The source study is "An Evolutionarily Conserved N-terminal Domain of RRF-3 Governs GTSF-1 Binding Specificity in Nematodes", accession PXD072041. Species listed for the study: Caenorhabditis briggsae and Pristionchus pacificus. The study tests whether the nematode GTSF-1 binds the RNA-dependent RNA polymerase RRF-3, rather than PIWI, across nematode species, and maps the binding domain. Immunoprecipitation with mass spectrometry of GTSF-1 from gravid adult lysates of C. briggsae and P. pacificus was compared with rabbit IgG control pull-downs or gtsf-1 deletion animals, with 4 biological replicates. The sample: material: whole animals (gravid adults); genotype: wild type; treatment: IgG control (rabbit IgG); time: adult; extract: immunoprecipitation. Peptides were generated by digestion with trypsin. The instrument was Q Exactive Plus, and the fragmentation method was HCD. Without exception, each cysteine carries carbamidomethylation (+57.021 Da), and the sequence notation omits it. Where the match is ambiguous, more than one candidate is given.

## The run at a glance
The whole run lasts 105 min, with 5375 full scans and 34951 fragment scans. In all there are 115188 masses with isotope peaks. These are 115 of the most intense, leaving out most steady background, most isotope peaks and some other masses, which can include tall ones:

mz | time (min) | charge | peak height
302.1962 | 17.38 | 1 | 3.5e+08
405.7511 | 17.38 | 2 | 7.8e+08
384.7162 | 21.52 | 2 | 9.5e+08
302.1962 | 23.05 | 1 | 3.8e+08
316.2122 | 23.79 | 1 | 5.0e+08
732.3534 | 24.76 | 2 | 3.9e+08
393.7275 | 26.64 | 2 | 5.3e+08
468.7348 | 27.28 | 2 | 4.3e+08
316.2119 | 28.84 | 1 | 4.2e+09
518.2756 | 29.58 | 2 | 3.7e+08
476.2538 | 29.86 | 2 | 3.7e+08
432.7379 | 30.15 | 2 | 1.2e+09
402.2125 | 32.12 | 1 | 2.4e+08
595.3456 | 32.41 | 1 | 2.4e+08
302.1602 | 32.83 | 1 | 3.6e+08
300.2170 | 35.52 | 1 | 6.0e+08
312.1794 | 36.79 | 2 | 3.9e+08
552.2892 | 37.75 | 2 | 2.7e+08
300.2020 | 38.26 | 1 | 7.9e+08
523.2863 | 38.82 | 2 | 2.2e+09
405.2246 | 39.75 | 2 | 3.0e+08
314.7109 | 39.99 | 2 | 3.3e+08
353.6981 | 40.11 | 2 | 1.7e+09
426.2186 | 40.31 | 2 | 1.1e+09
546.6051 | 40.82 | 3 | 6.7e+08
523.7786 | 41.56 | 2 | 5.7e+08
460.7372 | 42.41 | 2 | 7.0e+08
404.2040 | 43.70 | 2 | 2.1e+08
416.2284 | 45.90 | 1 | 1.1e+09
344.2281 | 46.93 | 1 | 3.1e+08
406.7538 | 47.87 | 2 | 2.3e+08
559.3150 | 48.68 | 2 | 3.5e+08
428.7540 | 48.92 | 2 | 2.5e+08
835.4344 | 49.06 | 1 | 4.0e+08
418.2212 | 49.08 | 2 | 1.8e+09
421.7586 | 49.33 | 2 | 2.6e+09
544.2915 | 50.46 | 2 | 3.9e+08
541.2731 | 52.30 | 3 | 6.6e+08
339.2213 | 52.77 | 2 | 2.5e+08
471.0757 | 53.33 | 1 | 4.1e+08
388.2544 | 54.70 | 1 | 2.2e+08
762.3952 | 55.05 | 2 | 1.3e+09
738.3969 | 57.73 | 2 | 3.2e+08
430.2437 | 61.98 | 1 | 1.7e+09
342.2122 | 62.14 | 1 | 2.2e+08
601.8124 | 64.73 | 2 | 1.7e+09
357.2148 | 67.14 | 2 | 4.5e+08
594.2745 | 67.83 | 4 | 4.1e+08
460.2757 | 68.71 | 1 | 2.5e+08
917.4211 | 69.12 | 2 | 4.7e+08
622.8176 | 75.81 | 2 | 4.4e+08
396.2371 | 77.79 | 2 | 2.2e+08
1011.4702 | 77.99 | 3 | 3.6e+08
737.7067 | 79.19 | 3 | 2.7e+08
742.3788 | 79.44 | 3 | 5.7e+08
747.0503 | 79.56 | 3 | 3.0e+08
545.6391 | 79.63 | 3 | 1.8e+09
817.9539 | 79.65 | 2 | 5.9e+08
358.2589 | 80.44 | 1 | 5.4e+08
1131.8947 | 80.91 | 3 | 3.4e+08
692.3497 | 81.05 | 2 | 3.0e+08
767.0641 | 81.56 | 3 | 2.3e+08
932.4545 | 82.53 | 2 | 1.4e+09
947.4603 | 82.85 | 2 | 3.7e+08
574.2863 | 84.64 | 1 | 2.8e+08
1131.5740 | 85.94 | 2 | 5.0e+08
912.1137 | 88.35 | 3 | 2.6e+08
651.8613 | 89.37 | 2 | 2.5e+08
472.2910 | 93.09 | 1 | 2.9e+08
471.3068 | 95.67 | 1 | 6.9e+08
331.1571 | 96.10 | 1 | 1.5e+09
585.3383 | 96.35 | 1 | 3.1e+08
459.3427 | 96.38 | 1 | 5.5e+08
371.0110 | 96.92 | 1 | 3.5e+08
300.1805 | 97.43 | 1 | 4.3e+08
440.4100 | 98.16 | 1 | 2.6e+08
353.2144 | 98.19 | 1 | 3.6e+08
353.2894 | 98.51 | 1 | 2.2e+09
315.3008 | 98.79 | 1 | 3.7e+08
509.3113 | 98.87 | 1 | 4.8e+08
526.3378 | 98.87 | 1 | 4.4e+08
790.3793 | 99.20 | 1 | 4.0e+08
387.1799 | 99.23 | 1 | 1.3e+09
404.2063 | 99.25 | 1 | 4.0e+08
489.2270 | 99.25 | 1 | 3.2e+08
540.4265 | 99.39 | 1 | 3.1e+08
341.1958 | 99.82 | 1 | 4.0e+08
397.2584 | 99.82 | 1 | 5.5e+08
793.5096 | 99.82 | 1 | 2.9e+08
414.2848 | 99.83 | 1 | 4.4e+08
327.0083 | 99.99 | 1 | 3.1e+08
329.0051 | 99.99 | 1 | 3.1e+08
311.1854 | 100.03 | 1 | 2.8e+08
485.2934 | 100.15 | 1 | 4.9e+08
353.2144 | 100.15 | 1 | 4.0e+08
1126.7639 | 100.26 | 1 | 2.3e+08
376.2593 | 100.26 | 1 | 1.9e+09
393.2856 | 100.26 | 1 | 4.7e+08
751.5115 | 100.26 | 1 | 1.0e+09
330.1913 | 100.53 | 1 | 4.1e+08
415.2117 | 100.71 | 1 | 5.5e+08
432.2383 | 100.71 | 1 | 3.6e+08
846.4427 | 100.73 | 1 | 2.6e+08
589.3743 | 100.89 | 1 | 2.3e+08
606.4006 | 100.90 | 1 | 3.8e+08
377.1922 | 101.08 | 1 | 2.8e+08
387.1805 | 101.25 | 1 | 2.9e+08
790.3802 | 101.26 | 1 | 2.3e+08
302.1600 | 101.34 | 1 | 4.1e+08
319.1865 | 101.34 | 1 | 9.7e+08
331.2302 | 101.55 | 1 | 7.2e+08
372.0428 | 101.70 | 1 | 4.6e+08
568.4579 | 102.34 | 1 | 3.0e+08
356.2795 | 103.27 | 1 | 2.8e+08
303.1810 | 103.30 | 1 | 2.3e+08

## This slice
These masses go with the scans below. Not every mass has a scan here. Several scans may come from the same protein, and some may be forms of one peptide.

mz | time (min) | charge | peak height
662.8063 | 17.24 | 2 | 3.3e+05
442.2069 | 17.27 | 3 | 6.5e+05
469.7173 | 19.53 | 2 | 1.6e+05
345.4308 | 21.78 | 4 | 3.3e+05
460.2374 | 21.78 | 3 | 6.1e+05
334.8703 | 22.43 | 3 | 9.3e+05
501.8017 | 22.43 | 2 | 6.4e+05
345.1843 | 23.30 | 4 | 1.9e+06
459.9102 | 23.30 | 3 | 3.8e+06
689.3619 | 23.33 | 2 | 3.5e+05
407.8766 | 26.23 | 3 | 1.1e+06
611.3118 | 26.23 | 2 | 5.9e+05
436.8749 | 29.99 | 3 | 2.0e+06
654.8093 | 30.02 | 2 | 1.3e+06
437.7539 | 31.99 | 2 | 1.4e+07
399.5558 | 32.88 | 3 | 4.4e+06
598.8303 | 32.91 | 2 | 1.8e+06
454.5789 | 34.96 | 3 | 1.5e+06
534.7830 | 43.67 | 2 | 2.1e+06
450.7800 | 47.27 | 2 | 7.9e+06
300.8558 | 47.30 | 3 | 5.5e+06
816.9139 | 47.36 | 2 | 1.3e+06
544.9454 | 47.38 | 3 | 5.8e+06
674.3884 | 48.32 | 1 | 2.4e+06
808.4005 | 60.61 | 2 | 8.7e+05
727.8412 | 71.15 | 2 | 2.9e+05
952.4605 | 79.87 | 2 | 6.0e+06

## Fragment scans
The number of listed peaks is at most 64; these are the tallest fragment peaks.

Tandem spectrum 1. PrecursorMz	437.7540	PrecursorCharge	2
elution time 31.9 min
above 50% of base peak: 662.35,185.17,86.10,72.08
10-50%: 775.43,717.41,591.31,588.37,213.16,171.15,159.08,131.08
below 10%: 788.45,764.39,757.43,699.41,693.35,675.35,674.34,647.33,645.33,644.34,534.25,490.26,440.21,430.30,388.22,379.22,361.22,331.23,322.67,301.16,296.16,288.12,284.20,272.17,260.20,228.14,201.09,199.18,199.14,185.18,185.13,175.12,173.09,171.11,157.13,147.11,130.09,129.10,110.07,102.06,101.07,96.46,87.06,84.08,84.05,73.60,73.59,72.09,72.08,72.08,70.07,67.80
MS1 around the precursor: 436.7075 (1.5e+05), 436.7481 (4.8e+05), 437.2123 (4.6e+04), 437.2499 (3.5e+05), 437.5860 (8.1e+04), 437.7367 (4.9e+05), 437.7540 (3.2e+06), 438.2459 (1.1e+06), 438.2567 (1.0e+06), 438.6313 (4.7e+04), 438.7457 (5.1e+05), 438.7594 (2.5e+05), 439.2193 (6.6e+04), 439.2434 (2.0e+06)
Explained peaks: 175.12 (y1 +R) | 361.22 (y3 +SV) | 490.26 (y4 +E) | 591.31 (y5 +T) | 296.16 (y5 2+) | 662.35 (y6 +A) | 775.43 (y7 +L) | 388.22 (y7 2+) | 213.16 (b2 +VL) | 284.20 (b3 +A) | 644.34 (y6-H2O) | 322.67 (y6-H2O 2+) | 379.22 (y7-H2O 2+) | 185.17 (a2) | 157.13 (internal-LA-CO) | 173.09 (internal-AT) | 185.13 (internal-LA) | 72.08 (immonium V) | 84.05 (immonium E-H2O) | 86.10 (immonium L/I) | 102.06 (immonium E)
Leading candidate: VLATESVR [90%]

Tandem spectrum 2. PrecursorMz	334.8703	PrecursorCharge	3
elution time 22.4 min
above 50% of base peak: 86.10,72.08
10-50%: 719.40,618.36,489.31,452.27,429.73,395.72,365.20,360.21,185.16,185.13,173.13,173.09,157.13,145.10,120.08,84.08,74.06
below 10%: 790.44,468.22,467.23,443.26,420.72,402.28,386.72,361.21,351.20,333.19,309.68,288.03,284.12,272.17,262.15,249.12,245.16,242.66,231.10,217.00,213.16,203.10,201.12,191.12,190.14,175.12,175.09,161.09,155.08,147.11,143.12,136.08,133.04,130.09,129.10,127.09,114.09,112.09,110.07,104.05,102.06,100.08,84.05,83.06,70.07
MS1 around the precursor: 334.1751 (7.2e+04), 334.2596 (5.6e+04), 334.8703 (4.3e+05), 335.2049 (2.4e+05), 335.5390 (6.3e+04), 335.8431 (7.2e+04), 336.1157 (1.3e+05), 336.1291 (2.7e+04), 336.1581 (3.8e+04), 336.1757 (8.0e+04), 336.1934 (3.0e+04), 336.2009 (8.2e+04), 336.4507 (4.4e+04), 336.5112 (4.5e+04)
Relative to scan 1, this peptide measures about 128.10 Da heavier. Recurring here: that scan's b2. Moved by the same mass, divided by the ion's charge: that scan's y3 to 489.31 (y4 here), y4 to 618.36 (y5 here), y5 to 719.40 (y6 here), y5 2+ to 360.21 (y6 2+ here), y6 to 790.44 (y7 here).
Explained peaks: 147.11 (y1 +K) | 74.06 (y1 2+) | 402.28 (y3 +VR) | 489.31 (y4 +S) | 245.16 (y4 2+) | 618.36 (y5 +E) | 309.68 (y5 2+) | 719.40 (y6 +T) | 360.21 (y6 2+) | 790.44 (y7 +A) | 395.72 (y7 2+) | 452.27 (y8 2+ +L) | 213.16 (b2 +VL) | 129.10 (y1-H2O) | 130.09 (y1-NH3) | 351.20 (y6-H2O 2+) | 386.72 (y7-H2O 2+) | 443.26 (y8-H2O 2+) | 185.16 (a2) | 145.10 (internal-AT-CO) | 155.08 (internal-AT-H2O) | 157.13 (internal-LA-CO) | 173.09 (internal-AT) | 185.13 (internal-LA) | 203.10 (internal-TE-CO) | 231.10 (internal-TE) | 72.08 (immonium V) | 84.05 (immonium E-H2O) | 84.08 (immonium K-NH3) | 86.10 (immonium L/I) | 102.06 (immonium E) | 112.09 (immonium R-NH3)
Leading candidate: VLATESVRK [99%]

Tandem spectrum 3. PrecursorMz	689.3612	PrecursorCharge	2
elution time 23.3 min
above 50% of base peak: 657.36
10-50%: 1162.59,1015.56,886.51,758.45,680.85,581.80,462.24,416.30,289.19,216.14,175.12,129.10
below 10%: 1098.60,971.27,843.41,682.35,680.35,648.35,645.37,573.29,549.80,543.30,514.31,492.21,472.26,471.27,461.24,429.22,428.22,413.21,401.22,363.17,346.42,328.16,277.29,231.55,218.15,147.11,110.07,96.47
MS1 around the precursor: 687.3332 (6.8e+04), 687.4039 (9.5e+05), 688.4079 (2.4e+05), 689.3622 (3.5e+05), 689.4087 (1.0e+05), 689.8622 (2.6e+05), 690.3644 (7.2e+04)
Explained peaks: 175.12 (y1 +R) | 416.30 (y3 +IK) | 645.37 (y5 +ND) | 758.45 (y6 +I) | 886.51 (y8 +GA) | 1015.56 (y9 +E) | 1162.59 (y10 +M(ox)) | 581.80 (y10 2+) | 216.14 (b2 +SK) | 363.17 (b3 +M(ox)) | 492.21 (b4 +E) | 1098.60 (y10-CH4SO) | 549.80 (y10-CH4SO 2+) | 573.29 (y10-NH3 2+) | 428.22 (b4-CH4SO) | 657.36 (parent-CH4SO 2+) | 680.85 (parent-NH3 2+)
Leading candidate: SKM(ox)EGAINDIKR [99%]

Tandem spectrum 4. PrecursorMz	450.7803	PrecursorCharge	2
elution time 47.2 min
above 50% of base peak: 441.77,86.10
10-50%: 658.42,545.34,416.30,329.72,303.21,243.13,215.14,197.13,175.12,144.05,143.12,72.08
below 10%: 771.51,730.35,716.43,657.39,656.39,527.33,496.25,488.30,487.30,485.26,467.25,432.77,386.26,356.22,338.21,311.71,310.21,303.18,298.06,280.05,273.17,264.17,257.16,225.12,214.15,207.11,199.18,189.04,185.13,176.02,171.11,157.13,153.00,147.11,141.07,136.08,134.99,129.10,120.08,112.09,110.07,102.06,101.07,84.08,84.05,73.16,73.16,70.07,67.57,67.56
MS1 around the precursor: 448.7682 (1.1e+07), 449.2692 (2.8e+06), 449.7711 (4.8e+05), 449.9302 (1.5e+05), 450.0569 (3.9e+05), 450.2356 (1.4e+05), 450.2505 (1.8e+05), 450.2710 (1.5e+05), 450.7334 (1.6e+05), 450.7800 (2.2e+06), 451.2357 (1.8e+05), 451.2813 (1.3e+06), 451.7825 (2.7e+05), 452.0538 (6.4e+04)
Explained peaks: 175.12 (y1 +R) | 303.21 (y2 +K) | 416.30 (y3 +L) | 545.34 (y4 +E) | 273.17 (y4 2+) | 658.42 (y5 +L) | 329.72 (y5 2+) | 771.51 (y6 +L) | 386.26 (y6 2+) | 243.13 (b2 +EL) | 356.22 (b3 +L) | 485.26 (b4 +E) | 527.33 (y4-H2O) | 264.17 (y4-H2O 2+) | 225.12 (b2-H2O) | 338.21 (b3-H2O) | 467.25 (b4-H2O) | 102.06 (a1) | 215.14 (a2) | 441.77 (parent-H2O 2+) | 84.05 (immonium E-H2O) | 84.08 (immonium K-NH3) | 86.10 (immonium L/I) | 112.09 (immonium R-NH3)
Leading candidate: ELLELKR [95%]

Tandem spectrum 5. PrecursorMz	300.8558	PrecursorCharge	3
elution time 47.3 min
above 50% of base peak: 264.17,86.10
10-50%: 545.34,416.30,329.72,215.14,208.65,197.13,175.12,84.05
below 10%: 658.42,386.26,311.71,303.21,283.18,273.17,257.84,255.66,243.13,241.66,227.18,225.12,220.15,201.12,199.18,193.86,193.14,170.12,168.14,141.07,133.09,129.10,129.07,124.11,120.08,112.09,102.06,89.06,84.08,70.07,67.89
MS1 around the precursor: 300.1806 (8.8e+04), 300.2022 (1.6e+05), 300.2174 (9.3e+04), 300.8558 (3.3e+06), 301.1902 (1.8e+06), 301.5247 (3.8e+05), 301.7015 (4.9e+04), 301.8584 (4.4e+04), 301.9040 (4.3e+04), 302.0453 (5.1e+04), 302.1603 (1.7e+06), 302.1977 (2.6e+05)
The same neutral mass as scan 4, at another charge and at about the same time. Shared peaks include that scan's y1, y2, y3, y4, y4 2+, y5, y5 2+ and y6 2+.
Explained peaks: 175.12 (y1 +R) | 303.21 (y2 +K) | 416.30 (y3 +L) | 208.65 (y3 2+) | 545.34 (y4 +E) | 273.17 (y4 2+) | 658.42 (y5 +L) | 329.72 (y5 2+) | 220.15 (y5 3+) | 386.26 (y6 2+ +L) | 257.84 (y6 3+) | 243.13 (b2 +EL) | 264.17 (y4-H2O 2+) | 225.12 (b2-H2O) | 102.06 (a1) | 215.14 (a2) | 199.18 (internal-LL-CO) | 227.18 (internal-LL) | 84.05 (immonium E-H2O) | 84.08 (immonium K-NH3) | 86.10 (immonium L/I) | 112.09 (immonium R-NH3)
Leading candidate: ELLELKR [95%]

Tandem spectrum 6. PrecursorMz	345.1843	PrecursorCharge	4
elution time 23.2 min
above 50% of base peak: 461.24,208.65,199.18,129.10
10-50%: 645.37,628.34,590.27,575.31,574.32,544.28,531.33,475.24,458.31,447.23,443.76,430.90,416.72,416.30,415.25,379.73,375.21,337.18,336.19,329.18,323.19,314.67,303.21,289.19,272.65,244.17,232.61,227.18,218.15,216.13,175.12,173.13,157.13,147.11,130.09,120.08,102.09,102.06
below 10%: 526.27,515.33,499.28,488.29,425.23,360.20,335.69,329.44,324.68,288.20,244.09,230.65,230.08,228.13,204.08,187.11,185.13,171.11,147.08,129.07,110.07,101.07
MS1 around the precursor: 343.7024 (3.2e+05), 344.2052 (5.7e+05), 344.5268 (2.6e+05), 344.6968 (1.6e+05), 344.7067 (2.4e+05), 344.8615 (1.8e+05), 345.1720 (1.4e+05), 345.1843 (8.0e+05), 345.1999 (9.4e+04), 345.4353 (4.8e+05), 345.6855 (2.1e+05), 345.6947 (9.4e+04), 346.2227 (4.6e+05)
Same neutral mass as scan 3, in a different charge state and at about the same time. The peaks in common include scan 3's b2, y1, y3 and y5.
Explained peaks: 175.12 (y1 +R) | 303.21 (y2 +K) | 416.30 (y3 +I) | 208.65 (y3 2+) | 531.33 (y4 +D) | 645.37 (y5 +N) | 323.19 (y5 2+) | 379.73 (y6 2+ +I) | 415.25 (y7 2+ +A) | 443.76 (y8 2+ +G) | 430.90 (y11 3+ +KM(ox)E) | 216.13 (b2 +SK) | 628.34 (y5-NH3) | 314.67 (y5-NH3 2+) | 499.28 (y9-H2O 2+) | 329.18 (parent-CH4SO 4+) | 102.06 (immonium E) | 329.44 (parent-CH4SO 4+ 13C)
Leading candidate: SKM(ox)EGAINDIKR [99%]

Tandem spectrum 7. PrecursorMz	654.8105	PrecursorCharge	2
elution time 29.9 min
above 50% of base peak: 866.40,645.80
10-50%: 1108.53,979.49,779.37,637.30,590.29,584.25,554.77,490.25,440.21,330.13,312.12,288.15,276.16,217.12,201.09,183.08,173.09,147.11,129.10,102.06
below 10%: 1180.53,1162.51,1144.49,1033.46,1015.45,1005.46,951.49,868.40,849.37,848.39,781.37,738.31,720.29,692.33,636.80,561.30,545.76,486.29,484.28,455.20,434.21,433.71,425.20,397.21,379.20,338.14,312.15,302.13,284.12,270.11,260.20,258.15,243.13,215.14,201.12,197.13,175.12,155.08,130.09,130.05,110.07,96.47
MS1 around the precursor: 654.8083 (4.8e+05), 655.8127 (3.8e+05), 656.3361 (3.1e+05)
Explained peaks: 147.11 (y1 +K) | 276.16 (y2 +E) | 561.30 (y4 +RE) | 692.33 (y5 +M) | 779.37 (y6 +S) | 866.40 (y7 +S) | 433.71 (y7 2+) | 979.49 (y8 +L) | 490.25 (y8 2+) | 1108.53 (y9 +E) | 554.77 (y9 2+) | 590.29 (y10 2+ +A) | 201.09 (b2 +EA) | 330.13 (b3 +E) | 1033.46 (b9) | 1162.51 (b10 +E) | 129.10 (y1-H2O) | 130.09 (y1-NH3) | 258.15 (y2-H2O) | 848.39 (y7-H2O) | 849.37 (y7-NH3) | 545.76 (y9-H2O 2+) | 183.08 (b2-H2O) | 312.12 (b3-H2O) | 425.20 (b4-H2O) | 1015.45 (b9-H2O) | 1144.49 (b10-H2O) | 102.06 (a1) | 173.09 (a2) | 302.13 (a3) | 1005.46 (a9) | 645.80 (parent-H2O 2+) | 201.12 (internal-LS) | 215.14 (internal-EL-CO) | 243.13 (internal-EL) | 288.15 (internal-LSS) | 434.21 (y7 2+ 13C)
Leading candidate: EAELSSMREEK [99%]

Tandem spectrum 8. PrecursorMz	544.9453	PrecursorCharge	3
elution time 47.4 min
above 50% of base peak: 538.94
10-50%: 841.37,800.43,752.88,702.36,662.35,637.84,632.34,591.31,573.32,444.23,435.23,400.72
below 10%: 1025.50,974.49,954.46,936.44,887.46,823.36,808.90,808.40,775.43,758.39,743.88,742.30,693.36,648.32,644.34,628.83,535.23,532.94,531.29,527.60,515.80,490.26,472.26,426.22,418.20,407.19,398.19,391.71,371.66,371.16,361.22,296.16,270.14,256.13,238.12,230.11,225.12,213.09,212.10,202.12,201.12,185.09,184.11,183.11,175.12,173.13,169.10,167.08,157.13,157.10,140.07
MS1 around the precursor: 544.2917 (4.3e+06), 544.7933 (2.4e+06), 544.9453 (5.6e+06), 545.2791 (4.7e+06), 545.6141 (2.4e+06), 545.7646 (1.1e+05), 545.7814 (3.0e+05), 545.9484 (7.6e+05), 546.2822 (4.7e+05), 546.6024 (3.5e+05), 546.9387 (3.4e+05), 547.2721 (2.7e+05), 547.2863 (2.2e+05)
Relative to scan 1, the neutral mass is about 758.32 Da heavier. The peaks in common include scan 1's y1, y3, y4, y5, y5 2+, y6 and y7.
Explained peaks: 175.12 (y1 +R) | 361.22 (y3 +SV) | 490.26 (y4 +E) | 591.31 (y5 +T) | 296.16 (y5 2+) | 662.35 (y6 +A) | 775.43 (y7 +L) | 515.80 (y9 2+ +RV) | 573.32 (y10 2+ +D) | 637.84 (y11 2+ +E) | 702.36 (y12 2+ +E) | 752.88 (y13 2+ +T) | 230.11 (b2 +QT) | 472.26 (y4-H2O) | 644.34 (y6-H2O) | 628.83 (y11-H2O 2+) | 693.36 (y12-H2O 2+) | 743.88 (y13-H2O 2+) | 212.10 (b2-H2O) | 213.09 (b2-NH3) | 742.30 (b6-NH3) | 371.16 (b6-H2O 2+) | 371.66 (b6-NH3 2+) | 841.37 (b7-NH3) | 954.46 (b8-NH3) | 1025.50 (b9-NH3) | 202.12 (a2) | 538.94 (parent-H2O 3+)
Leading candidate: QTEEDRVLATESVR [99%]

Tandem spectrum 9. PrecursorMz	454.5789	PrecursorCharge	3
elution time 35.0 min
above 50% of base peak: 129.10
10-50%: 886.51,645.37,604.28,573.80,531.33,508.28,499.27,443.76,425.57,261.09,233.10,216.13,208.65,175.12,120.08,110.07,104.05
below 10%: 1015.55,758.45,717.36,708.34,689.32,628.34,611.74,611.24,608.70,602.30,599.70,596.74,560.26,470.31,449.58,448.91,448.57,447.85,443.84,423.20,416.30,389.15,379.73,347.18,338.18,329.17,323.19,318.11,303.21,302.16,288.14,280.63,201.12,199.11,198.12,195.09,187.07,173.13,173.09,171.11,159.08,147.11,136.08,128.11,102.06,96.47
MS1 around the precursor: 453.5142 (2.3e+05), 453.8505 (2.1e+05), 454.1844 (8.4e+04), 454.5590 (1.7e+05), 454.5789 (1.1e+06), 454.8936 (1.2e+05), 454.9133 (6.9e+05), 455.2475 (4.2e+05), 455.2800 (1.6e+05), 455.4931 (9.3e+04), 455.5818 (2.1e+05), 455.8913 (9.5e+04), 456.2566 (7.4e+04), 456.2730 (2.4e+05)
Relative to scan 3, this peptide measures about 15.99 Da lighter. The peaks in common include that scan's b2, y1, y3, y5, y6, y8 and y9. Moved by the same mass, divided by the ion's charge: that scan's b3 to 347.18, y10 2+ to 573.80.
Explained peaks: 175.12 (y1 +R) | 303.21 (y2 +K) | 416.30 (y3 +I) | 208.65 (y3 2+) | 531.33 (y4 +D) | 645.37 (y5 +N) | 323.19 (y5 2+) | 758.45 (y6 +I) | 379.73 (y6 2+) | 886.51 (y8 +GA) | 443.76 (y8 2+) | 1015.55 (y9 +E) | 508.28 (y9 2+) | 573.80 (y10 2+ +M) | 425.57 (y11 3+ +K) | 216.13 (b2 +SK) | 347.18 (b3 +M) | 604.28 (b6 +EGA) | 717.36 (b7 +I) | 628.34 (y5-NH3) | 499.27 (y9-H2O 2+) | 198.12 (b2-H2O) | 199.11 (b2-NH3) | 329.17 (b3-H2O) | 448.91 (parent-NH3 3+) | 159.08 (internal-EG-CO) | 187.07 (internal-EG) | 233.10 (internal-ME-CO) | 261.09 (internal-ME) | 318.11 (internal-MEG) | 389.15 (internal-MEGA) | 102.06 (immonium E) | 104.05 (immonium M)
Leading candidate: SKMEGAINDIKR [99%]

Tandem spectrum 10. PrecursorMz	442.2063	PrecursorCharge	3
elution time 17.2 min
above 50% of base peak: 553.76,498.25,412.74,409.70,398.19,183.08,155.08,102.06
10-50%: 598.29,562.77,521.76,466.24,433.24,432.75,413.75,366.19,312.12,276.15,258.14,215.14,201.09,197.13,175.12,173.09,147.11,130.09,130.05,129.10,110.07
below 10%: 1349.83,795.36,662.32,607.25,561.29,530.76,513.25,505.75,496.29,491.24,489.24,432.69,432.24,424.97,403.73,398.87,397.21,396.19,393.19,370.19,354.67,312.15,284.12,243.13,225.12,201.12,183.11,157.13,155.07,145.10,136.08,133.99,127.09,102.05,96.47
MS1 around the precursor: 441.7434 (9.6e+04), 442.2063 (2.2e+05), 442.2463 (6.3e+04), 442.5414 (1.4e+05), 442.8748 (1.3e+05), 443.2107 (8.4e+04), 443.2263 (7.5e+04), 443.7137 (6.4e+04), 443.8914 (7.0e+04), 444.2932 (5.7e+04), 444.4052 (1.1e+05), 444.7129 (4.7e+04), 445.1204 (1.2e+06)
Compared with scan 7, the neutral mass is about 15.99 Da heavier. Recurring here: scan 7's b2, y1 and y2. Moved by the same mass, divided by the ion's charge: scan 7's y6 to 795.36, y8 2+ to 498.25, y9 2+ to 562.77, y10 2+ to 598.29.
Explained peaks: 147.11 (y1 +K) | 276.15 (y2 +E) | 354.67 (y5 2+ +M(ox)RE) | 795.36 (y6 +S) | 398.19 (y6 2+) | 498.25 (y8 2+ +LS) | 562.77 (y9 2+ +E) | 598.29 (y10 2+ +A) | 201.09 (b2 +EA) | 129.10 (y1-H2O) | 130.09 (y1-NH3) | 258.14 (y2-H2O) | 366.19 (y6-CH4SO 2+) | 466.24 (y8-CH4SO 2+) | 489.24 (y8-H2O 2+) | 530.76 (y9-CH4SO 2+) | 553.76 (y9-H2O 2+) | 183.08 (b2-H2O) | 312.12 (b3-H2O) | 102.06 (a1) | 173.09 (a2) | 183.11 (internal-LS-H2O) | 201.12 (internal-LS) | 215.14 (internal-EL-CO) | 225.12 (internal-EL-H2O) | 243.13 (internal-EL)
Leading candidate: EAELSSM(ox)REEK [99%]

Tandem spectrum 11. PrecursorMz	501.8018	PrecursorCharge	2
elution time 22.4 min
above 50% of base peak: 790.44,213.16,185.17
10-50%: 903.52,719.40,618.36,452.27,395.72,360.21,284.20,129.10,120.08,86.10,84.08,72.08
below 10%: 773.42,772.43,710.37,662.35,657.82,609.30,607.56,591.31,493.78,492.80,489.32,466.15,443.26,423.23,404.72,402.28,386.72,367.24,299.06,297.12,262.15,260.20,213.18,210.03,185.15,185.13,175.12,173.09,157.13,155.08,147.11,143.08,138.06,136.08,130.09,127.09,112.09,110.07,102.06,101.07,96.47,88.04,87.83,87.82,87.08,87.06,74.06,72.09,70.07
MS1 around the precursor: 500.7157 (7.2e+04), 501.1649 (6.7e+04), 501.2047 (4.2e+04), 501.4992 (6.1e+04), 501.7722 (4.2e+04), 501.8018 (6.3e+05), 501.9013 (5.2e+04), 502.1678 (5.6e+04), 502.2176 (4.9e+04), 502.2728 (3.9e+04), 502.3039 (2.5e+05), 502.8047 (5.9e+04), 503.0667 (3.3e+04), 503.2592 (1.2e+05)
Same neutral mass as scan 2, in a different charge state and at about the same time. The peaks in common include that scan's y3, y4, y5, y6, y6 2+, y7, y7 2+ and y8 2+.
Explained peaks: 147.11 (y1 +K) | 402.28 (y3 +VR) | 489.32 (y4 +S) | 618.36 (y5 +E) | 719.40 (y6 +T) | 360.21 (y6 2+) | 790.44 (y7 +A) | 395.72 (y7 2+) | 903.52 (y8 +L) | 452.27 (y8 2+) | 213.16 (b2 +VL) | 284.20 (b3 +A) | 129.10 (y1-H2O) | 130.09 (y1-NH3) | 772.43 (y7-H2O) | 773.42 (y7-NH3) | 386.72 (y7-H2O 2+) | 443.26 (y8-H2O 2+) | 367.24 (b4-H2O) | 185.17 (a2) | 492.80 (parent-H2O 2+) | 155.08 (internal-AT-H2O) | 157.13 (internal-LA-CO) | 173.09 (internal-AT) | 185.13 (internal-LA) | 72.08 (immonium V) | 74.06 (immonium T) | 84.08 (immonium K-NH3) | 86.10 (immonium L/I) | 102.06 (immonium E) | 112.09 (immonium R-NH3)
Leading candidate: VLATESVRK [99%]

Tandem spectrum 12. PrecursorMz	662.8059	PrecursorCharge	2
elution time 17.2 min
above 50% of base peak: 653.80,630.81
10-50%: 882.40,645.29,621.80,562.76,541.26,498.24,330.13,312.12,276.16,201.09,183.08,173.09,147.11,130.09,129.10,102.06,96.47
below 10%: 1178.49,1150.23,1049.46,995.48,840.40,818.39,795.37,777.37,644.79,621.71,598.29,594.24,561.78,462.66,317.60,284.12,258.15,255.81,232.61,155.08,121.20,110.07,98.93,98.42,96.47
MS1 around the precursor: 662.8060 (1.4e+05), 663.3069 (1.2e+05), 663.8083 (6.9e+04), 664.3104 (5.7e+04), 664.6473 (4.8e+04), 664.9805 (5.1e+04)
Same neutral mass as scan 10, in a different charge state and at about the same time. The peaks in common include that scan's b2, y1, y2, y6, y8 2+, y9 2+ and y10 2+.
Explained peaks: 147.11 (y1 +K) | 276.16 (y2 +E) | 795.37 (y6) | 882.40 (y7 +S) | 995.48 (y8 +L) | 498.24 (y8 2+) | 562.76 (y9 2+ +E) | 598.29 (y10 2+ +A) | 201.09 (b2 +EA) | 330.13 (b3 +E) | 1049.46 (b9) | 1178.49 (b10 +E) | 129.10 (y1-H2O) | 130.09 (y1-NH3) | 258.15 (y2-H2O) | 183.08 (b2-H2O) | 312.12 (b3-H2O) | 102.06 (a1) | 173.09 (a2) | 630.81 (parent-CH4SO 2+) | 653.80 (parent-H2O 2+)
Leading candidate: EAELSSM(ox)REEK [99%]

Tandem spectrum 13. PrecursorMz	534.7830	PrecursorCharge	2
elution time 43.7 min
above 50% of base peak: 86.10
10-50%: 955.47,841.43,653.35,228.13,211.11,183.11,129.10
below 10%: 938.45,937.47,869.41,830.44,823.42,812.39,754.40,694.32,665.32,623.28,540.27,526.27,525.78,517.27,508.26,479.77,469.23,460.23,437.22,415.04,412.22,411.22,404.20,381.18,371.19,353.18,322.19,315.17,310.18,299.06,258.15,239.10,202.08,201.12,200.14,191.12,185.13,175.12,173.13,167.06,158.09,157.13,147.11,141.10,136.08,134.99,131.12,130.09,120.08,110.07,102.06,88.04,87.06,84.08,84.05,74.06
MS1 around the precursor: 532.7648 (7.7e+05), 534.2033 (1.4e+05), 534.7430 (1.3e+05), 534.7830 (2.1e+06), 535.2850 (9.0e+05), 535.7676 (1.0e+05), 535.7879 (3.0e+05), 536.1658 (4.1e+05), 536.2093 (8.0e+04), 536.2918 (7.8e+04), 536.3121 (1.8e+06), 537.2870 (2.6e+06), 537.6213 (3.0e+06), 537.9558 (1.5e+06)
Explained peaks: 147.11 (y1 +K) | 310.18 (y2 +Y) | 411.22 (y3 +T) | 540.27 (y4 +E) | 653.35 (y5 +L) | 754.40 (y6 +T) | 841.43 (y7 +S) | 955.47 (y8 +N) | 228.13 (b2 +LN) | 315.17 (b3 +S) | 129.10 (y1-H2O) | 130.09 (y1-NH3) | 823.42 (y7-H2O) | 412.22 (y7-H2O 2+) | 937.47 (y8-H2O) | 938.45 (y8-NH3) | 469.23 (y8-H2O 2+) | 211.11 (b2-NH3) | 200.14 (a2) | 525.78 (parent-H2O 2+) | 526.27 (parent-NH3 2+) | 202.08 (internal-NS) | 74.06 (immonium T) | 84.05 (immonium E-H2O) | 84.08 (immonium K-NH3) | 86.10 (immonium L/I) | 87.06 (immonium N) | 102.06 (immonium E) | 136.08 (immonium Y)
Leading candidate: LNSTLETYK [99%]
Likely also present: SLGFGSTSGTR (2+), giving 175.12 (y1) | 201.12 (b2) | 258.15 (b3) | 665.32 (y7) | 812.39 (y8) | 869.41 (y9)

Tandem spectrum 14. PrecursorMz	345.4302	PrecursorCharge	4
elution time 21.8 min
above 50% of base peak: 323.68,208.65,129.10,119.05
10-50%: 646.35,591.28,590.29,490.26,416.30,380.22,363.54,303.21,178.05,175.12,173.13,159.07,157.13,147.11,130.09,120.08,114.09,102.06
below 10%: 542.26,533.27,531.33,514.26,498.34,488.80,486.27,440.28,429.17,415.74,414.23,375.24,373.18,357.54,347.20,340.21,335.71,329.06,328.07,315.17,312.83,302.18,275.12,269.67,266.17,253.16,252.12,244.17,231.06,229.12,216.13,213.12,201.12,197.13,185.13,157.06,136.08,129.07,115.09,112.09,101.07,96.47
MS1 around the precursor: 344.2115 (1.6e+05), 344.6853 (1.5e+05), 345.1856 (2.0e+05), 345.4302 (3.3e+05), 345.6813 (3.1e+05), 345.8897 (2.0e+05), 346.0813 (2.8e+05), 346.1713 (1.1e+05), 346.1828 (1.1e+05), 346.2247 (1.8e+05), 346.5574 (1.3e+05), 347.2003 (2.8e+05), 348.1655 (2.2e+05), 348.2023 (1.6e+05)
Against scan 6, this peptide measures about 0.98 Da heavier. Recurring here: that scan's b2, y1, y2, y3, y3 2+ and y4. Moved by the same mass, divided by the ion's charge: scan 6's y5 to 646.35, y5 2+ to 323.68, y6 2+ to 380.22, y7 2+ to 415.74.
Explained peaks: 175.12 (y1 +R) | 303.21 (y2 +K) | 416.30 (y3 +I) | 208.65 (y3 2+) | 531.33 (y4 +D) | 266.17 (y4 2+) | 646.35 (y5 +N(deam)) | 323.68 (y5 2+) | 380.22 (y6 2+ +I) | 415.74 (y7 2+ +A) | 216.13 (b2 +SK) | 275.12 (b5 2+ +M(ox)EG) | 315.17 (y5-NH3 2+) | 102.06 (immonium E) | 112.09 (immonium R-NH3)
Leading candidate: SKM(ox)EGAIN(deam)DIKR [99%]

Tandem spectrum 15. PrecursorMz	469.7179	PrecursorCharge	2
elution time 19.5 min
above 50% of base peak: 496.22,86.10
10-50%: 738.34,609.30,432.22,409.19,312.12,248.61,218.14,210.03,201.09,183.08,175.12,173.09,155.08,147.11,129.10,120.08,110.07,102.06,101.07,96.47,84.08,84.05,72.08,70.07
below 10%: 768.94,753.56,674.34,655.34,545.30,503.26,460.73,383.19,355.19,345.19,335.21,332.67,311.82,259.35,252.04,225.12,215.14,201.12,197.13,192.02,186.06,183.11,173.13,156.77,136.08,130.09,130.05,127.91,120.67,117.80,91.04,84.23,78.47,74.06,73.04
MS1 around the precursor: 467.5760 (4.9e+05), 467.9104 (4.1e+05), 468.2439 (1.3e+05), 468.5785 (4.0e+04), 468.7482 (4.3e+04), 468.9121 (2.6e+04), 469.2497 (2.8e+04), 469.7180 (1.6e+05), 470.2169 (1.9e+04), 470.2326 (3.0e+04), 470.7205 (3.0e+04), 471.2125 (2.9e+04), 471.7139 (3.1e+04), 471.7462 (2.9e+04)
Compared with scan 12, this peptide measures about 386.18 Da lighter. Shared peaks include scan 12's b2. Shifted by that mass: scan 12's y6 to 409.19 (y3 here), y7 to 496.22 (y4 here), y8 to 609.30 (y5 here).
Explained peaks: 175.12 (y1 +R) | 409.19 (y3 +SM(ox)) | 496.22 (y4 +S) | 248.61 (y4 2+) | 609.30 (y5 +L) | 738.34 (y6 +E) | 201.09 (b2 +EA) | 345.19 (y3-CH4SO) | 432.22 (y4-CH4SO) | 545.30 (y5-CH4SO) | 674.34 (y6-CH4SO) | 183.08 (b2-H2O) | 312.12 (b3-H2O) | 102.06 (a1) | 173.09 (a2) | 173.13 (internal-LS-CO) | 183.11 (internal-LS-H2O) | 201.12 (internal-LS) | 84.05 (immonium E-H2O) | 86.10 (immonium L/I)
Leading candidate: EAELSSM(ox)R [80%]

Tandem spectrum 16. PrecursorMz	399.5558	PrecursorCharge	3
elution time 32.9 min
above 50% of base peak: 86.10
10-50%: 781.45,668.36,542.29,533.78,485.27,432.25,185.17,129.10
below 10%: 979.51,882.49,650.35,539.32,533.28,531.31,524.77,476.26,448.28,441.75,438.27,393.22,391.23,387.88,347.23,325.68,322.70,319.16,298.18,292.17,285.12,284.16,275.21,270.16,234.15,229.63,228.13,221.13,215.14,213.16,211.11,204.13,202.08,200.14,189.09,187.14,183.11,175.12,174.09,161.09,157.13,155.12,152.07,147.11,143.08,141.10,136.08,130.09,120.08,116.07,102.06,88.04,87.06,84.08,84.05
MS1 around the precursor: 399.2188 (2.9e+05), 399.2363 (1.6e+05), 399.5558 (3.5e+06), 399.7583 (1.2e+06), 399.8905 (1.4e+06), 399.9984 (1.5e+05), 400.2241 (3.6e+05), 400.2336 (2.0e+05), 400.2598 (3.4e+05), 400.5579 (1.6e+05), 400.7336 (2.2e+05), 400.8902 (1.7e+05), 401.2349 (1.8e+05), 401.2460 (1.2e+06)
Compared with scan 13, this peptide measures about 128.09 Da heavier. The peaks in common include scan 13's b2 and y1. Shifted by that mass: scan 13's y2 to 438.27 (y3 here), y3 to 539.32 (y4 here), y4 to 668.36 (y5 here), y5 to 781.45 (y6 here), y6 to 882.49 (y7 here).
Explained peaks: 147.11 (y1 +K) | 275.21 (y2 +K) | 438.27 (y3 +Y) | 539.32 (y4 +T) | 270.16 (y4 2+) | 668.36 (y5 +E) | 781.45 (y6 +L) | 391.23 (y6 2+) | 882.49 (y7 +T) | 441.75 (y7 2+) | 485.27 (y8 2+ +S) | 542.29 (y9 2+ +N) | 228.13 (b2 +LN) | 129.10 (y1-H2O) | 130.09 (y1-NH3) | 650.35 (y5-H2O) | 325.68 (y5-H2O 2+) | 476.26 (y8-H2O 2+) | 533.28 (y9-H2O 2+) | 533.78 (y9-NH3 2+) | 211.11 (b2-NH3) | 200.14 (a2) | 161.09 (internal-ST-CO) | 174.09 (internal-NS-CO) | 187.14 (internal-TL-CO) | 189.09 (internal-ST) | 202.08 (internal-NS) | 215.14 (internal-TL) | 292.17 (internal-YK) | 393.22 (internal-TYK) | 84.05 (immonium E-H2O) | 84.08 (immonium K-NH3) | 86.10 (immonium L/I) | 87.06 (immonium N) | 102.06 (immonium E) | 136.08 (immonium Y)
Leading candidate: LNSTLETYKK [99%]

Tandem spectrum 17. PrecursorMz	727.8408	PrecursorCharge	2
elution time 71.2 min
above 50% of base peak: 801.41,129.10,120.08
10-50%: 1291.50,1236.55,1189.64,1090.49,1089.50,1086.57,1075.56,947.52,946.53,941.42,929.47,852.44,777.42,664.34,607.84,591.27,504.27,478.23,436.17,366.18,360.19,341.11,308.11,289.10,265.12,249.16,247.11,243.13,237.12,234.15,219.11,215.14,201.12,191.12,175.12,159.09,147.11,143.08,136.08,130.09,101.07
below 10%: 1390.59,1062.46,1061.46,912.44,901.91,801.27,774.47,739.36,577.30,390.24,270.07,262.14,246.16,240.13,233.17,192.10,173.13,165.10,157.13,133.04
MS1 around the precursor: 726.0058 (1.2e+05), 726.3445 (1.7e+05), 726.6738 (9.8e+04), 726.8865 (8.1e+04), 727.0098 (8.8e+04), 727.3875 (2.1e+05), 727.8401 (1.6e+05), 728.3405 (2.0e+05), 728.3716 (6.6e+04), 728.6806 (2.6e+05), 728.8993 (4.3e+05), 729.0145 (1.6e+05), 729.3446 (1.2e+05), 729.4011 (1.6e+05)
Explained peaks: 175.12 (y1 +R) | 246.16 (y2 +A) | 591.27 (y5 +SEE) | 801.41 (y7 +PI) | 929.47 (y8 +Q) | 1089.50 (y9 +C) | 1236.55 (y10 +F) | 219.11 (b2 +AF) | 366.18 (b3 +F) | 912.44 (y8-NH3) | 1062.46 (b9-H2O) | 191.12 (a2) | 436.17 (internal-FCQ) | 101.07 (immonium Q) | 120.08 (immonium F) | 133.04 (immonium C(cam))
Leading candidate: AFFCQPISEEAR [99%]
Likely also present: YTLEGDSVVVGVSK (2+), giving 147.11 (y1) | 234.15 (y2) | 265.12 (b2) | 390.24 (y4) | 774.47 (y8) | 946.53 (y10) | 1075.56 (y11)

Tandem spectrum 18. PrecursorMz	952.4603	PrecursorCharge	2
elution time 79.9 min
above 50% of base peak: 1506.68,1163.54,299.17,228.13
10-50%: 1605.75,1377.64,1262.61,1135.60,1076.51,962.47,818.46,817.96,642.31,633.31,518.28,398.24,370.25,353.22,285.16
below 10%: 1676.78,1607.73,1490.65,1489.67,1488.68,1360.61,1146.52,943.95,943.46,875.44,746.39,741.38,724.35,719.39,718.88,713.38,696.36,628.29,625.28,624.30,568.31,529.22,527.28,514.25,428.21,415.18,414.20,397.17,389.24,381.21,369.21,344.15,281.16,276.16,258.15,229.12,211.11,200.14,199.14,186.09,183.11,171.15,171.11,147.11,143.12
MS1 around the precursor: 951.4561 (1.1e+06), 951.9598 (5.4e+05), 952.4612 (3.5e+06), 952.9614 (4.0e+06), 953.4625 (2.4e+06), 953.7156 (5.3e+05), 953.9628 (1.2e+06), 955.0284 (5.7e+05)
Explained peaks: 147.11 (y1 +K) | 276.16 (y2 +E) | 389.24 (y3 +L) | 518.28 (y4 +E) | 633.31 (y5 +D) | 746.39 (y6 +L) | 875.44 (y7 +E) | 962.47 (y8 +S) | 1076.51 (y9 +N) | 1163.54 (y10 +S) | 1262.61 (y11 +V) | 1377.64 (y12 +D) | 1506.68 (y13 +E) | 1605.75 (y14 +V) | 1676.78 (y15 +A) | 228.13 (b2 +LN) | 299.17 (b3 +A) | 398.24 (b4 +V) | 527.28 (b5 +E) | 642.31 (b6 +D) | 741.38 (b7 +V) | 258.15 (y2-H2O) | 1146.52 (y10-NH3) | 1360.61 (y12-NH3) | 1488.68 (y13-H2O) | 211.11 (b2-NH3) | 281.16 (b3-H2O) | 381.21 (b4-NH3) | 624.30 (b6-H2O) | 724.35 (b7-NH3) | 200.14 (a2) | 370.25 (a4) | 713.38 (a7) | 943.46 (parent-H2O 2+) | 943.95 (parent-NH3 2+) | 143.12 (internal-AV-CO) | 171.11 (internal-AV) | 186.09 (internal-NA) | 229.12 (internal-VE) | 285.16 (internal-NAV) | 344.15 (internal-VED) | 414.20 (internal-NAVE) | 415.18 (internal-AVED) | 1489.67 (y13-H2O 13C)
Leading candidate: LNAVEDVSNSELDELEK [99%]

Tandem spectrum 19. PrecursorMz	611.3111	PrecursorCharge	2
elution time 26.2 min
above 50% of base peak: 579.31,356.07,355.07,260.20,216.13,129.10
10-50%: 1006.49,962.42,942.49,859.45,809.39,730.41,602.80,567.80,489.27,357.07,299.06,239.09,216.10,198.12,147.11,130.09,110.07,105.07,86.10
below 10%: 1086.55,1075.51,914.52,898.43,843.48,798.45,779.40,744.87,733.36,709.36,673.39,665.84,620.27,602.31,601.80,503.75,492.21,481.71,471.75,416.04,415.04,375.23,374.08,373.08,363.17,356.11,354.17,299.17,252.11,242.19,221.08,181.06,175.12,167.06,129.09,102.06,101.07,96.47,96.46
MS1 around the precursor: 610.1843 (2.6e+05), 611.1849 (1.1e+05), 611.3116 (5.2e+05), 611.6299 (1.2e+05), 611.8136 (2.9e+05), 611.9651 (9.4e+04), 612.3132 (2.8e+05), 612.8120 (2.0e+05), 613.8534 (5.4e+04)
Against scan 3, this peptide measures about 156.10 Da lighter. Shared peaks include scan 3's b2, b3 and b4. Moved by the same mass: that scan's y3 to 260.20 (y2 here), y5 to 489.27 (y4 here), y8 to 730.41 (y7 here), y9 to 859.45 (y8 here), y10 to 1006.49 (y9 here).
Explained peaks: 147.11 (y1 +K) | 260.20 (y2 +I) | 375.23 (y3 +D) | 489.27 (y4 +N) | 673.39 (y6 +AI) | 730.41 (y7 +G) | 859.45 (y8 +E) | 1006.49 (y9 +M(ox)) | 503.75 (y9 2+) | 567.80 (y10 2+ +K) | 216.13 (b2 +SK) | 363.17 (b3 +M(ox)) | 492.21 (b4 +E) | 620.27 (b6 +GA) | 733.36 (b7 +I) | 962.42 (b9 +ND) | 481.71 (b9 2+) | 1075.51 (b10 +I) | 129.10 (y1-H2O) | 130.09 (y1-NH3) | 242.19 (y2-H2O) | 942.49 (y9-CH4SO) | 471.75 (y9-CH4SO 2+) | 198.12 (b2-H2O) | 299.17 (b3-CH4SO) | 898.43 (b9-CH4SO) | 579.31 (parent-CH4SO 2+) | 602.31 (parent-H2O 2+) | 602.80 (parent-NH3 2+) | 86.10 (immonium L/I) | 102.06 (immonium E)
Leading candidate: SKM(ox)EGAINDIK [99%]

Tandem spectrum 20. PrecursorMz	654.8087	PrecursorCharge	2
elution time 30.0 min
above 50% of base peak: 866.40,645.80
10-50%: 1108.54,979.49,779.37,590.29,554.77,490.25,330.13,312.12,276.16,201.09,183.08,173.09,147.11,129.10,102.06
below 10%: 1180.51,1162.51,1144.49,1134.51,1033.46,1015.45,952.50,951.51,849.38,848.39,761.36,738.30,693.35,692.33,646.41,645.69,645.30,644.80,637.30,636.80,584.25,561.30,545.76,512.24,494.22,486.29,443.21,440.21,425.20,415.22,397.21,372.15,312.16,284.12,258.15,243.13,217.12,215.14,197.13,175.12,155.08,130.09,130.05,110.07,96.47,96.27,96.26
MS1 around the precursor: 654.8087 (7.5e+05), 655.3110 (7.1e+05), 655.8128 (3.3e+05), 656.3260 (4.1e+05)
The same precursor as scan 7 and at about the same time. Shared peaks include that scan's y5, y6, y7, y8, y8 2+, y9, y9 2+ and y10 2+.
Explained peaks: 147.11 (y1 +K) | 276.16 (y2 +E) | 561.30 (y4 +RE) | 692.33 (y5 +M) | 779.37 (y6 +S) | 866.40 (y7 +S) | 979.49 (y8 +L) | 490.25 (y8 2+) | 1108.54 (y9 +E) | 554.77 (y9 2+) | 590.29 (y10 2+ +A) | 201.09 (b2 +EA) | 330.13 (b3 +E) | 443.21 (b4 +L) | 1033.46 (b9) | 1162.51 (b10 +E) | 129.10 (y1-H2O) | 130.09 (y1-NH3) | 258.15 (y2-H2O) | 761.36 (y6-H2O) | 848.39 (y7-H2O) | 849.38 (y7-NH3) | 545.76 (y9-H2O 2+) | 183.08 (b2-H2O) | 312.12 (b3-H2O) | 425.20 (b4-H2O) | 512.24 (b5-H2O) | 1015.45 (b9-H2O) | 1144.49 (b10-H2O) | 102.06 (a1) | 173.09 (a2) | 415.22 (a4) | 1134.51 (a10) | 645.80 (parent-H2O 2+) | 215.14 (internal-EL-CO) | 243.13 (internal-EL)
Leading candidate: EAELSSMREEK [99%]

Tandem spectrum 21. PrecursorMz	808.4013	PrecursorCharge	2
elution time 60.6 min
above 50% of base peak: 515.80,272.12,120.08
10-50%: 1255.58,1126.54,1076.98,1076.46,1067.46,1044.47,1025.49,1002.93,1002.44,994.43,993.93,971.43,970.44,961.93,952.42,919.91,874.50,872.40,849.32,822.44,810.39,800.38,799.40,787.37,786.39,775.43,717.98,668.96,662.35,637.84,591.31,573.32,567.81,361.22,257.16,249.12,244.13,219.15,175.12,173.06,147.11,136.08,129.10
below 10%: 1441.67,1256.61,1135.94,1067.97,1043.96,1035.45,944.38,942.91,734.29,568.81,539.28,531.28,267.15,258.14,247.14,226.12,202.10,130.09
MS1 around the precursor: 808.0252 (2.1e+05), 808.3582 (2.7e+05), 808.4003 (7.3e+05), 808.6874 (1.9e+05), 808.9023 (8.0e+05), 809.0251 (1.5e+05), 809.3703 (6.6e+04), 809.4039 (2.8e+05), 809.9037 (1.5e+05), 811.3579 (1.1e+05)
Compared with scan 8, the neutral mass is about 17.03 Da lighter. Shared peaks include that scan's y1, y3, y5, y6, y7, y9 2+, y10 2+ and y11 2+.
Explained peaks: 175.12 (y1 +R) | 361.22 (y3 +SV) | 591.31 (y5 +TE) | 662.35 (y6 +A) | 775.43 (y7 +L) | 874.50 (y8 +V) | 515.80 (y9 2+ +R) | 573.32 (y10 2+ +D) | 637.84 (y11 2+ +E) | 1025.49 (b9) | 1126.54 (b10 +T) | 1255.58 (b11 +E) | 1441.67 (b13 +SV) | 257.16 (y2-NH3) | 799.40 (parent-H2O 2+)
Leading candidate: (pyro)-QTEEDRVLATESVR [99%]

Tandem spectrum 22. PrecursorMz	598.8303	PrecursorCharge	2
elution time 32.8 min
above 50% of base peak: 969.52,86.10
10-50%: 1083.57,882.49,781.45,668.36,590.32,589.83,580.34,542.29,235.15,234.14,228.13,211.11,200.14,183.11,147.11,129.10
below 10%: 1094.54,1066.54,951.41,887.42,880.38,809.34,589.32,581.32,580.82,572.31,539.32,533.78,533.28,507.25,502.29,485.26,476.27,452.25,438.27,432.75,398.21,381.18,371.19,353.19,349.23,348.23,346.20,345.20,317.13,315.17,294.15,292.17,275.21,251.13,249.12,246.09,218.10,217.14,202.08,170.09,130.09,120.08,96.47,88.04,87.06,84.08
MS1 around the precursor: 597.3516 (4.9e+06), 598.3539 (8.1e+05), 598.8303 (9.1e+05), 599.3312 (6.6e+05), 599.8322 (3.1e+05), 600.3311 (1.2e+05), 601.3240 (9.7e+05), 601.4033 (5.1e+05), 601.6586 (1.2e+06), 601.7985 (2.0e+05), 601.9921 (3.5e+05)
Same neutral mass as scan 16, at another charge and at about the same time. The peaks in common include scan 16's y2, y3, y4, y5, y6, y7, y8 2+ and y9 2+.
Explained peaks: 147.11 (y1 +K) | 275.21 (y2 +K) | 438.27 (y3 +Y) | 539.32 (y4 +T) | 668.36 (y5 +E) | 781.45 (y6 +L) | 882.49 (y7 +T) | 969.52 (y8 +S) | 485.26 (y8 2+) | 1083.57 (y9 +N) | 542.29 (y9 2+) | 228.13 (b2 +LN) | 315.17 (b3 +S) | 129.10 (y1-H2O) | 130.09 (y1-NH3) | 432.75 (y7-H2O 2+) | 1066.54 (y9-NH3) | 533.28 (y9-H2O 2+) | 211.11 (b2-NH3) | 398.21 (b4-H2O) | 200.14 (a2) | 589.83 (parent-H2O 2+) | 590.32 (parent-NH3 2+) | 202.08 (internal-NS) | 292.17 (internal-YK) | 84.08 (immonium K-NH3) | 86.10 (immonium L/I) | 87.06 (immonium N) | 533.78 (y9-H2O 2+ 13C)
Leading candidate: LNSTLETYKK [99%]

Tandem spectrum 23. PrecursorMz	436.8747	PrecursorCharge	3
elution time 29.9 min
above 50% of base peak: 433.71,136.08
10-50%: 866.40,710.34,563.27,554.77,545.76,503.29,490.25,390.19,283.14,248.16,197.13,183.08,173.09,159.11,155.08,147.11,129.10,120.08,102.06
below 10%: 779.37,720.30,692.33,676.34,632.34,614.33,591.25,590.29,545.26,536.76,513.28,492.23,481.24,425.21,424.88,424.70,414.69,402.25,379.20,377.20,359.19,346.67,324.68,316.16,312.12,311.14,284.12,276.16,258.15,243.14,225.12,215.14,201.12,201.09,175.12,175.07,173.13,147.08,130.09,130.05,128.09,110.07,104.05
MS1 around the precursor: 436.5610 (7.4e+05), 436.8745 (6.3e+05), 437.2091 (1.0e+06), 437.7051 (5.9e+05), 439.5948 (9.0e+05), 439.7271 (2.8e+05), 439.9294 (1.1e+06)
Same neutral mass as scan 20, at another charge and at about the same time. Recurring here: that scan's y1, y2, y5, y6, y7, y8 2+, y9 2+ and y10 2+.
Explained peaks: 147.11 (y1 +K) | 276.16 (y2 +E) | 692.33 (y5 +MRE) | 346.67 (y5 2+) | 779.37 (y6 +S) | 390.19 (y6 2+) | 866.40 (y7 +S) | 433.71 (y7 2+) | 490.25 (y8 2+ +L) | 554.77 (y9 2+ +E) | 590.29 (y10 2+ +A) | 201.09 (b2 +EA) | 129.10 (y1-H2O) | 130.09 (y1-NH3) | 258.15 (y2-H2O) | 424.70 (y7-H2O 2+) | 481.24 (y8-H2O 2+) | 545.76 (y9-H2O 2+) | 183.08 (b2-H2O) | 312.12 (b3-H2O) | 425.21 (b4-H2O) | 102.06 (a1) | 173.09 (a2) | 147.08 (internal-SS-CO) | 173.13 (internal-LS-CO) | 175.07 (internal-SS) | 201.12 (internal-LS) | 215.14 (internal-EL-CO) | 225.12 (internal-EL-H2O) | 243.14 (internal-EL) | 104.05 (immonium M)
Leading candidate: EAELSSMREEK [99%]

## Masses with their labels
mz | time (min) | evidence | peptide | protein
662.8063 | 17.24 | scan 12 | EAELSSM(ox)REEK | Lam-2 (A0A2A6CR85)
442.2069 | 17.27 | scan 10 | EAELSSM(ox)REEK | Lam-2 (A0A2A6CR85)
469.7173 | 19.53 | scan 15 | EAELSSM(ox)R (uncertain) | Lam-2 (A0A2A6CR85), if the peptide is right
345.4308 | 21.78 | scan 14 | SKM(ox)EGAIN(deam)DIKR | Lam-2 (A0A2A6CR85)
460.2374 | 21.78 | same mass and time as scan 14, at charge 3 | SKM(ox)EGAIN(deam)DIKR | Lam-2 (A0A2A6CR85)
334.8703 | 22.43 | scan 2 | VLATESVRK | Lam-2 (A0A2A6CR85)
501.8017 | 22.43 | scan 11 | VLATESVRK | Lam-2 (A0A2A6CR85)
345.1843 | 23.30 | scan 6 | SKM(ox)EGAINDIKR | Lam-2 (A0A2A6CR85)
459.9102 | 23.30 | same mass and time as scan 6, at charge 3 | SKM(ox)EGAINDIKR | Lam-2 (A0A2A6CR85)
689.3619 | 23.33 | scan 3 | SKM(ox)EGAINDIKR | Lam-2 (A0A2A6CR85)
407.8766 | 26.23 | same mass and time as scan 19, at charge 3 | SKM(ox)EGAINDIK | Lam-2 (A0A2A6CR85)
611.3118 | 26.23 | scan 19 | SKM(ox)EGAINDIK | Lam-2 (A0A2A6CR85)
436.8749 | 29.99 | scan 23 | EAELSSMREEK | Lam-2 (A0A2A6CR85)
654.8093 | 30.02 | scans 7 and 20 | EAELSSMREEK | Lam-2 (A0A2A6CR85)
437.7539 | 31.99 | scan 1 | VLATESVR | Lam-2 (A0A2A6CR85)
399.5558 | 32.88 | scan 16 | LNSTLETYKK | Lam-2 (A0A2A6CR85)
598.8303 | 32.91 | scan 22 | LNSTLETYKK | Lam-2 (A0A2A6CR85)
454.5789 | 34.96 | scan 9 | SKMEGAINDIKR | Lam-2 (A0A2A6CR85)
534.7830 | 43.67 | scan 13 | LNSTLETYK | Lam-2 (A0A2A6CR85)
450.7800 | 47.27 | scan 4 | ELLELKR | Lam-2 (A0A2A6CR85)
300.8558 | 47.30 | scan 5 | ELLELKR | Lam-2 (A0A2A6CR85)
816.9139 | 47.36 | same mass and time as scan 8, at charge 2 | QTEEDRVLATESVR | Lam-2 (A0A2A6CR85)
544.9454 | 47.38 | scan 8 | QTEEDRVLATESVR | Lam-2 (A0A2A6CR85)
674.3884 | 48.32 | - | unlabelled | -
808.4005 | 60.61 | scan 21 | (pyro)-QTEEDRVLATESVR | Lam-2 (A0A2A6CR85)
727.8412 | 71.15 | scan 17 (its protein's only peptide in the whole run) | AFFCQPISEEAR | Palmitoyltransferase (A0A8R1V5P1) (rests on one peptide)
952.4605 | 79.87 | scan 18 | LNAVEDVSNSELDELEK | Lam-2 (A0A2A6CR85)

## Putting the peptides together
- Scans 1, 2, 3, 4, 5, 6, 7, 8, 9, 10, 11, 12, 13, 14, 16, 18, 19, 20, 21, 22 and 23: 10 peptides of Lam-2 (WBGene00276112, A0A2A6CR85, Pristionchus pacificus). These scans cover residues 1470-1494, 1523-1539 and 1554-1583 of its 1614 residues. Scan 15 may belong here too.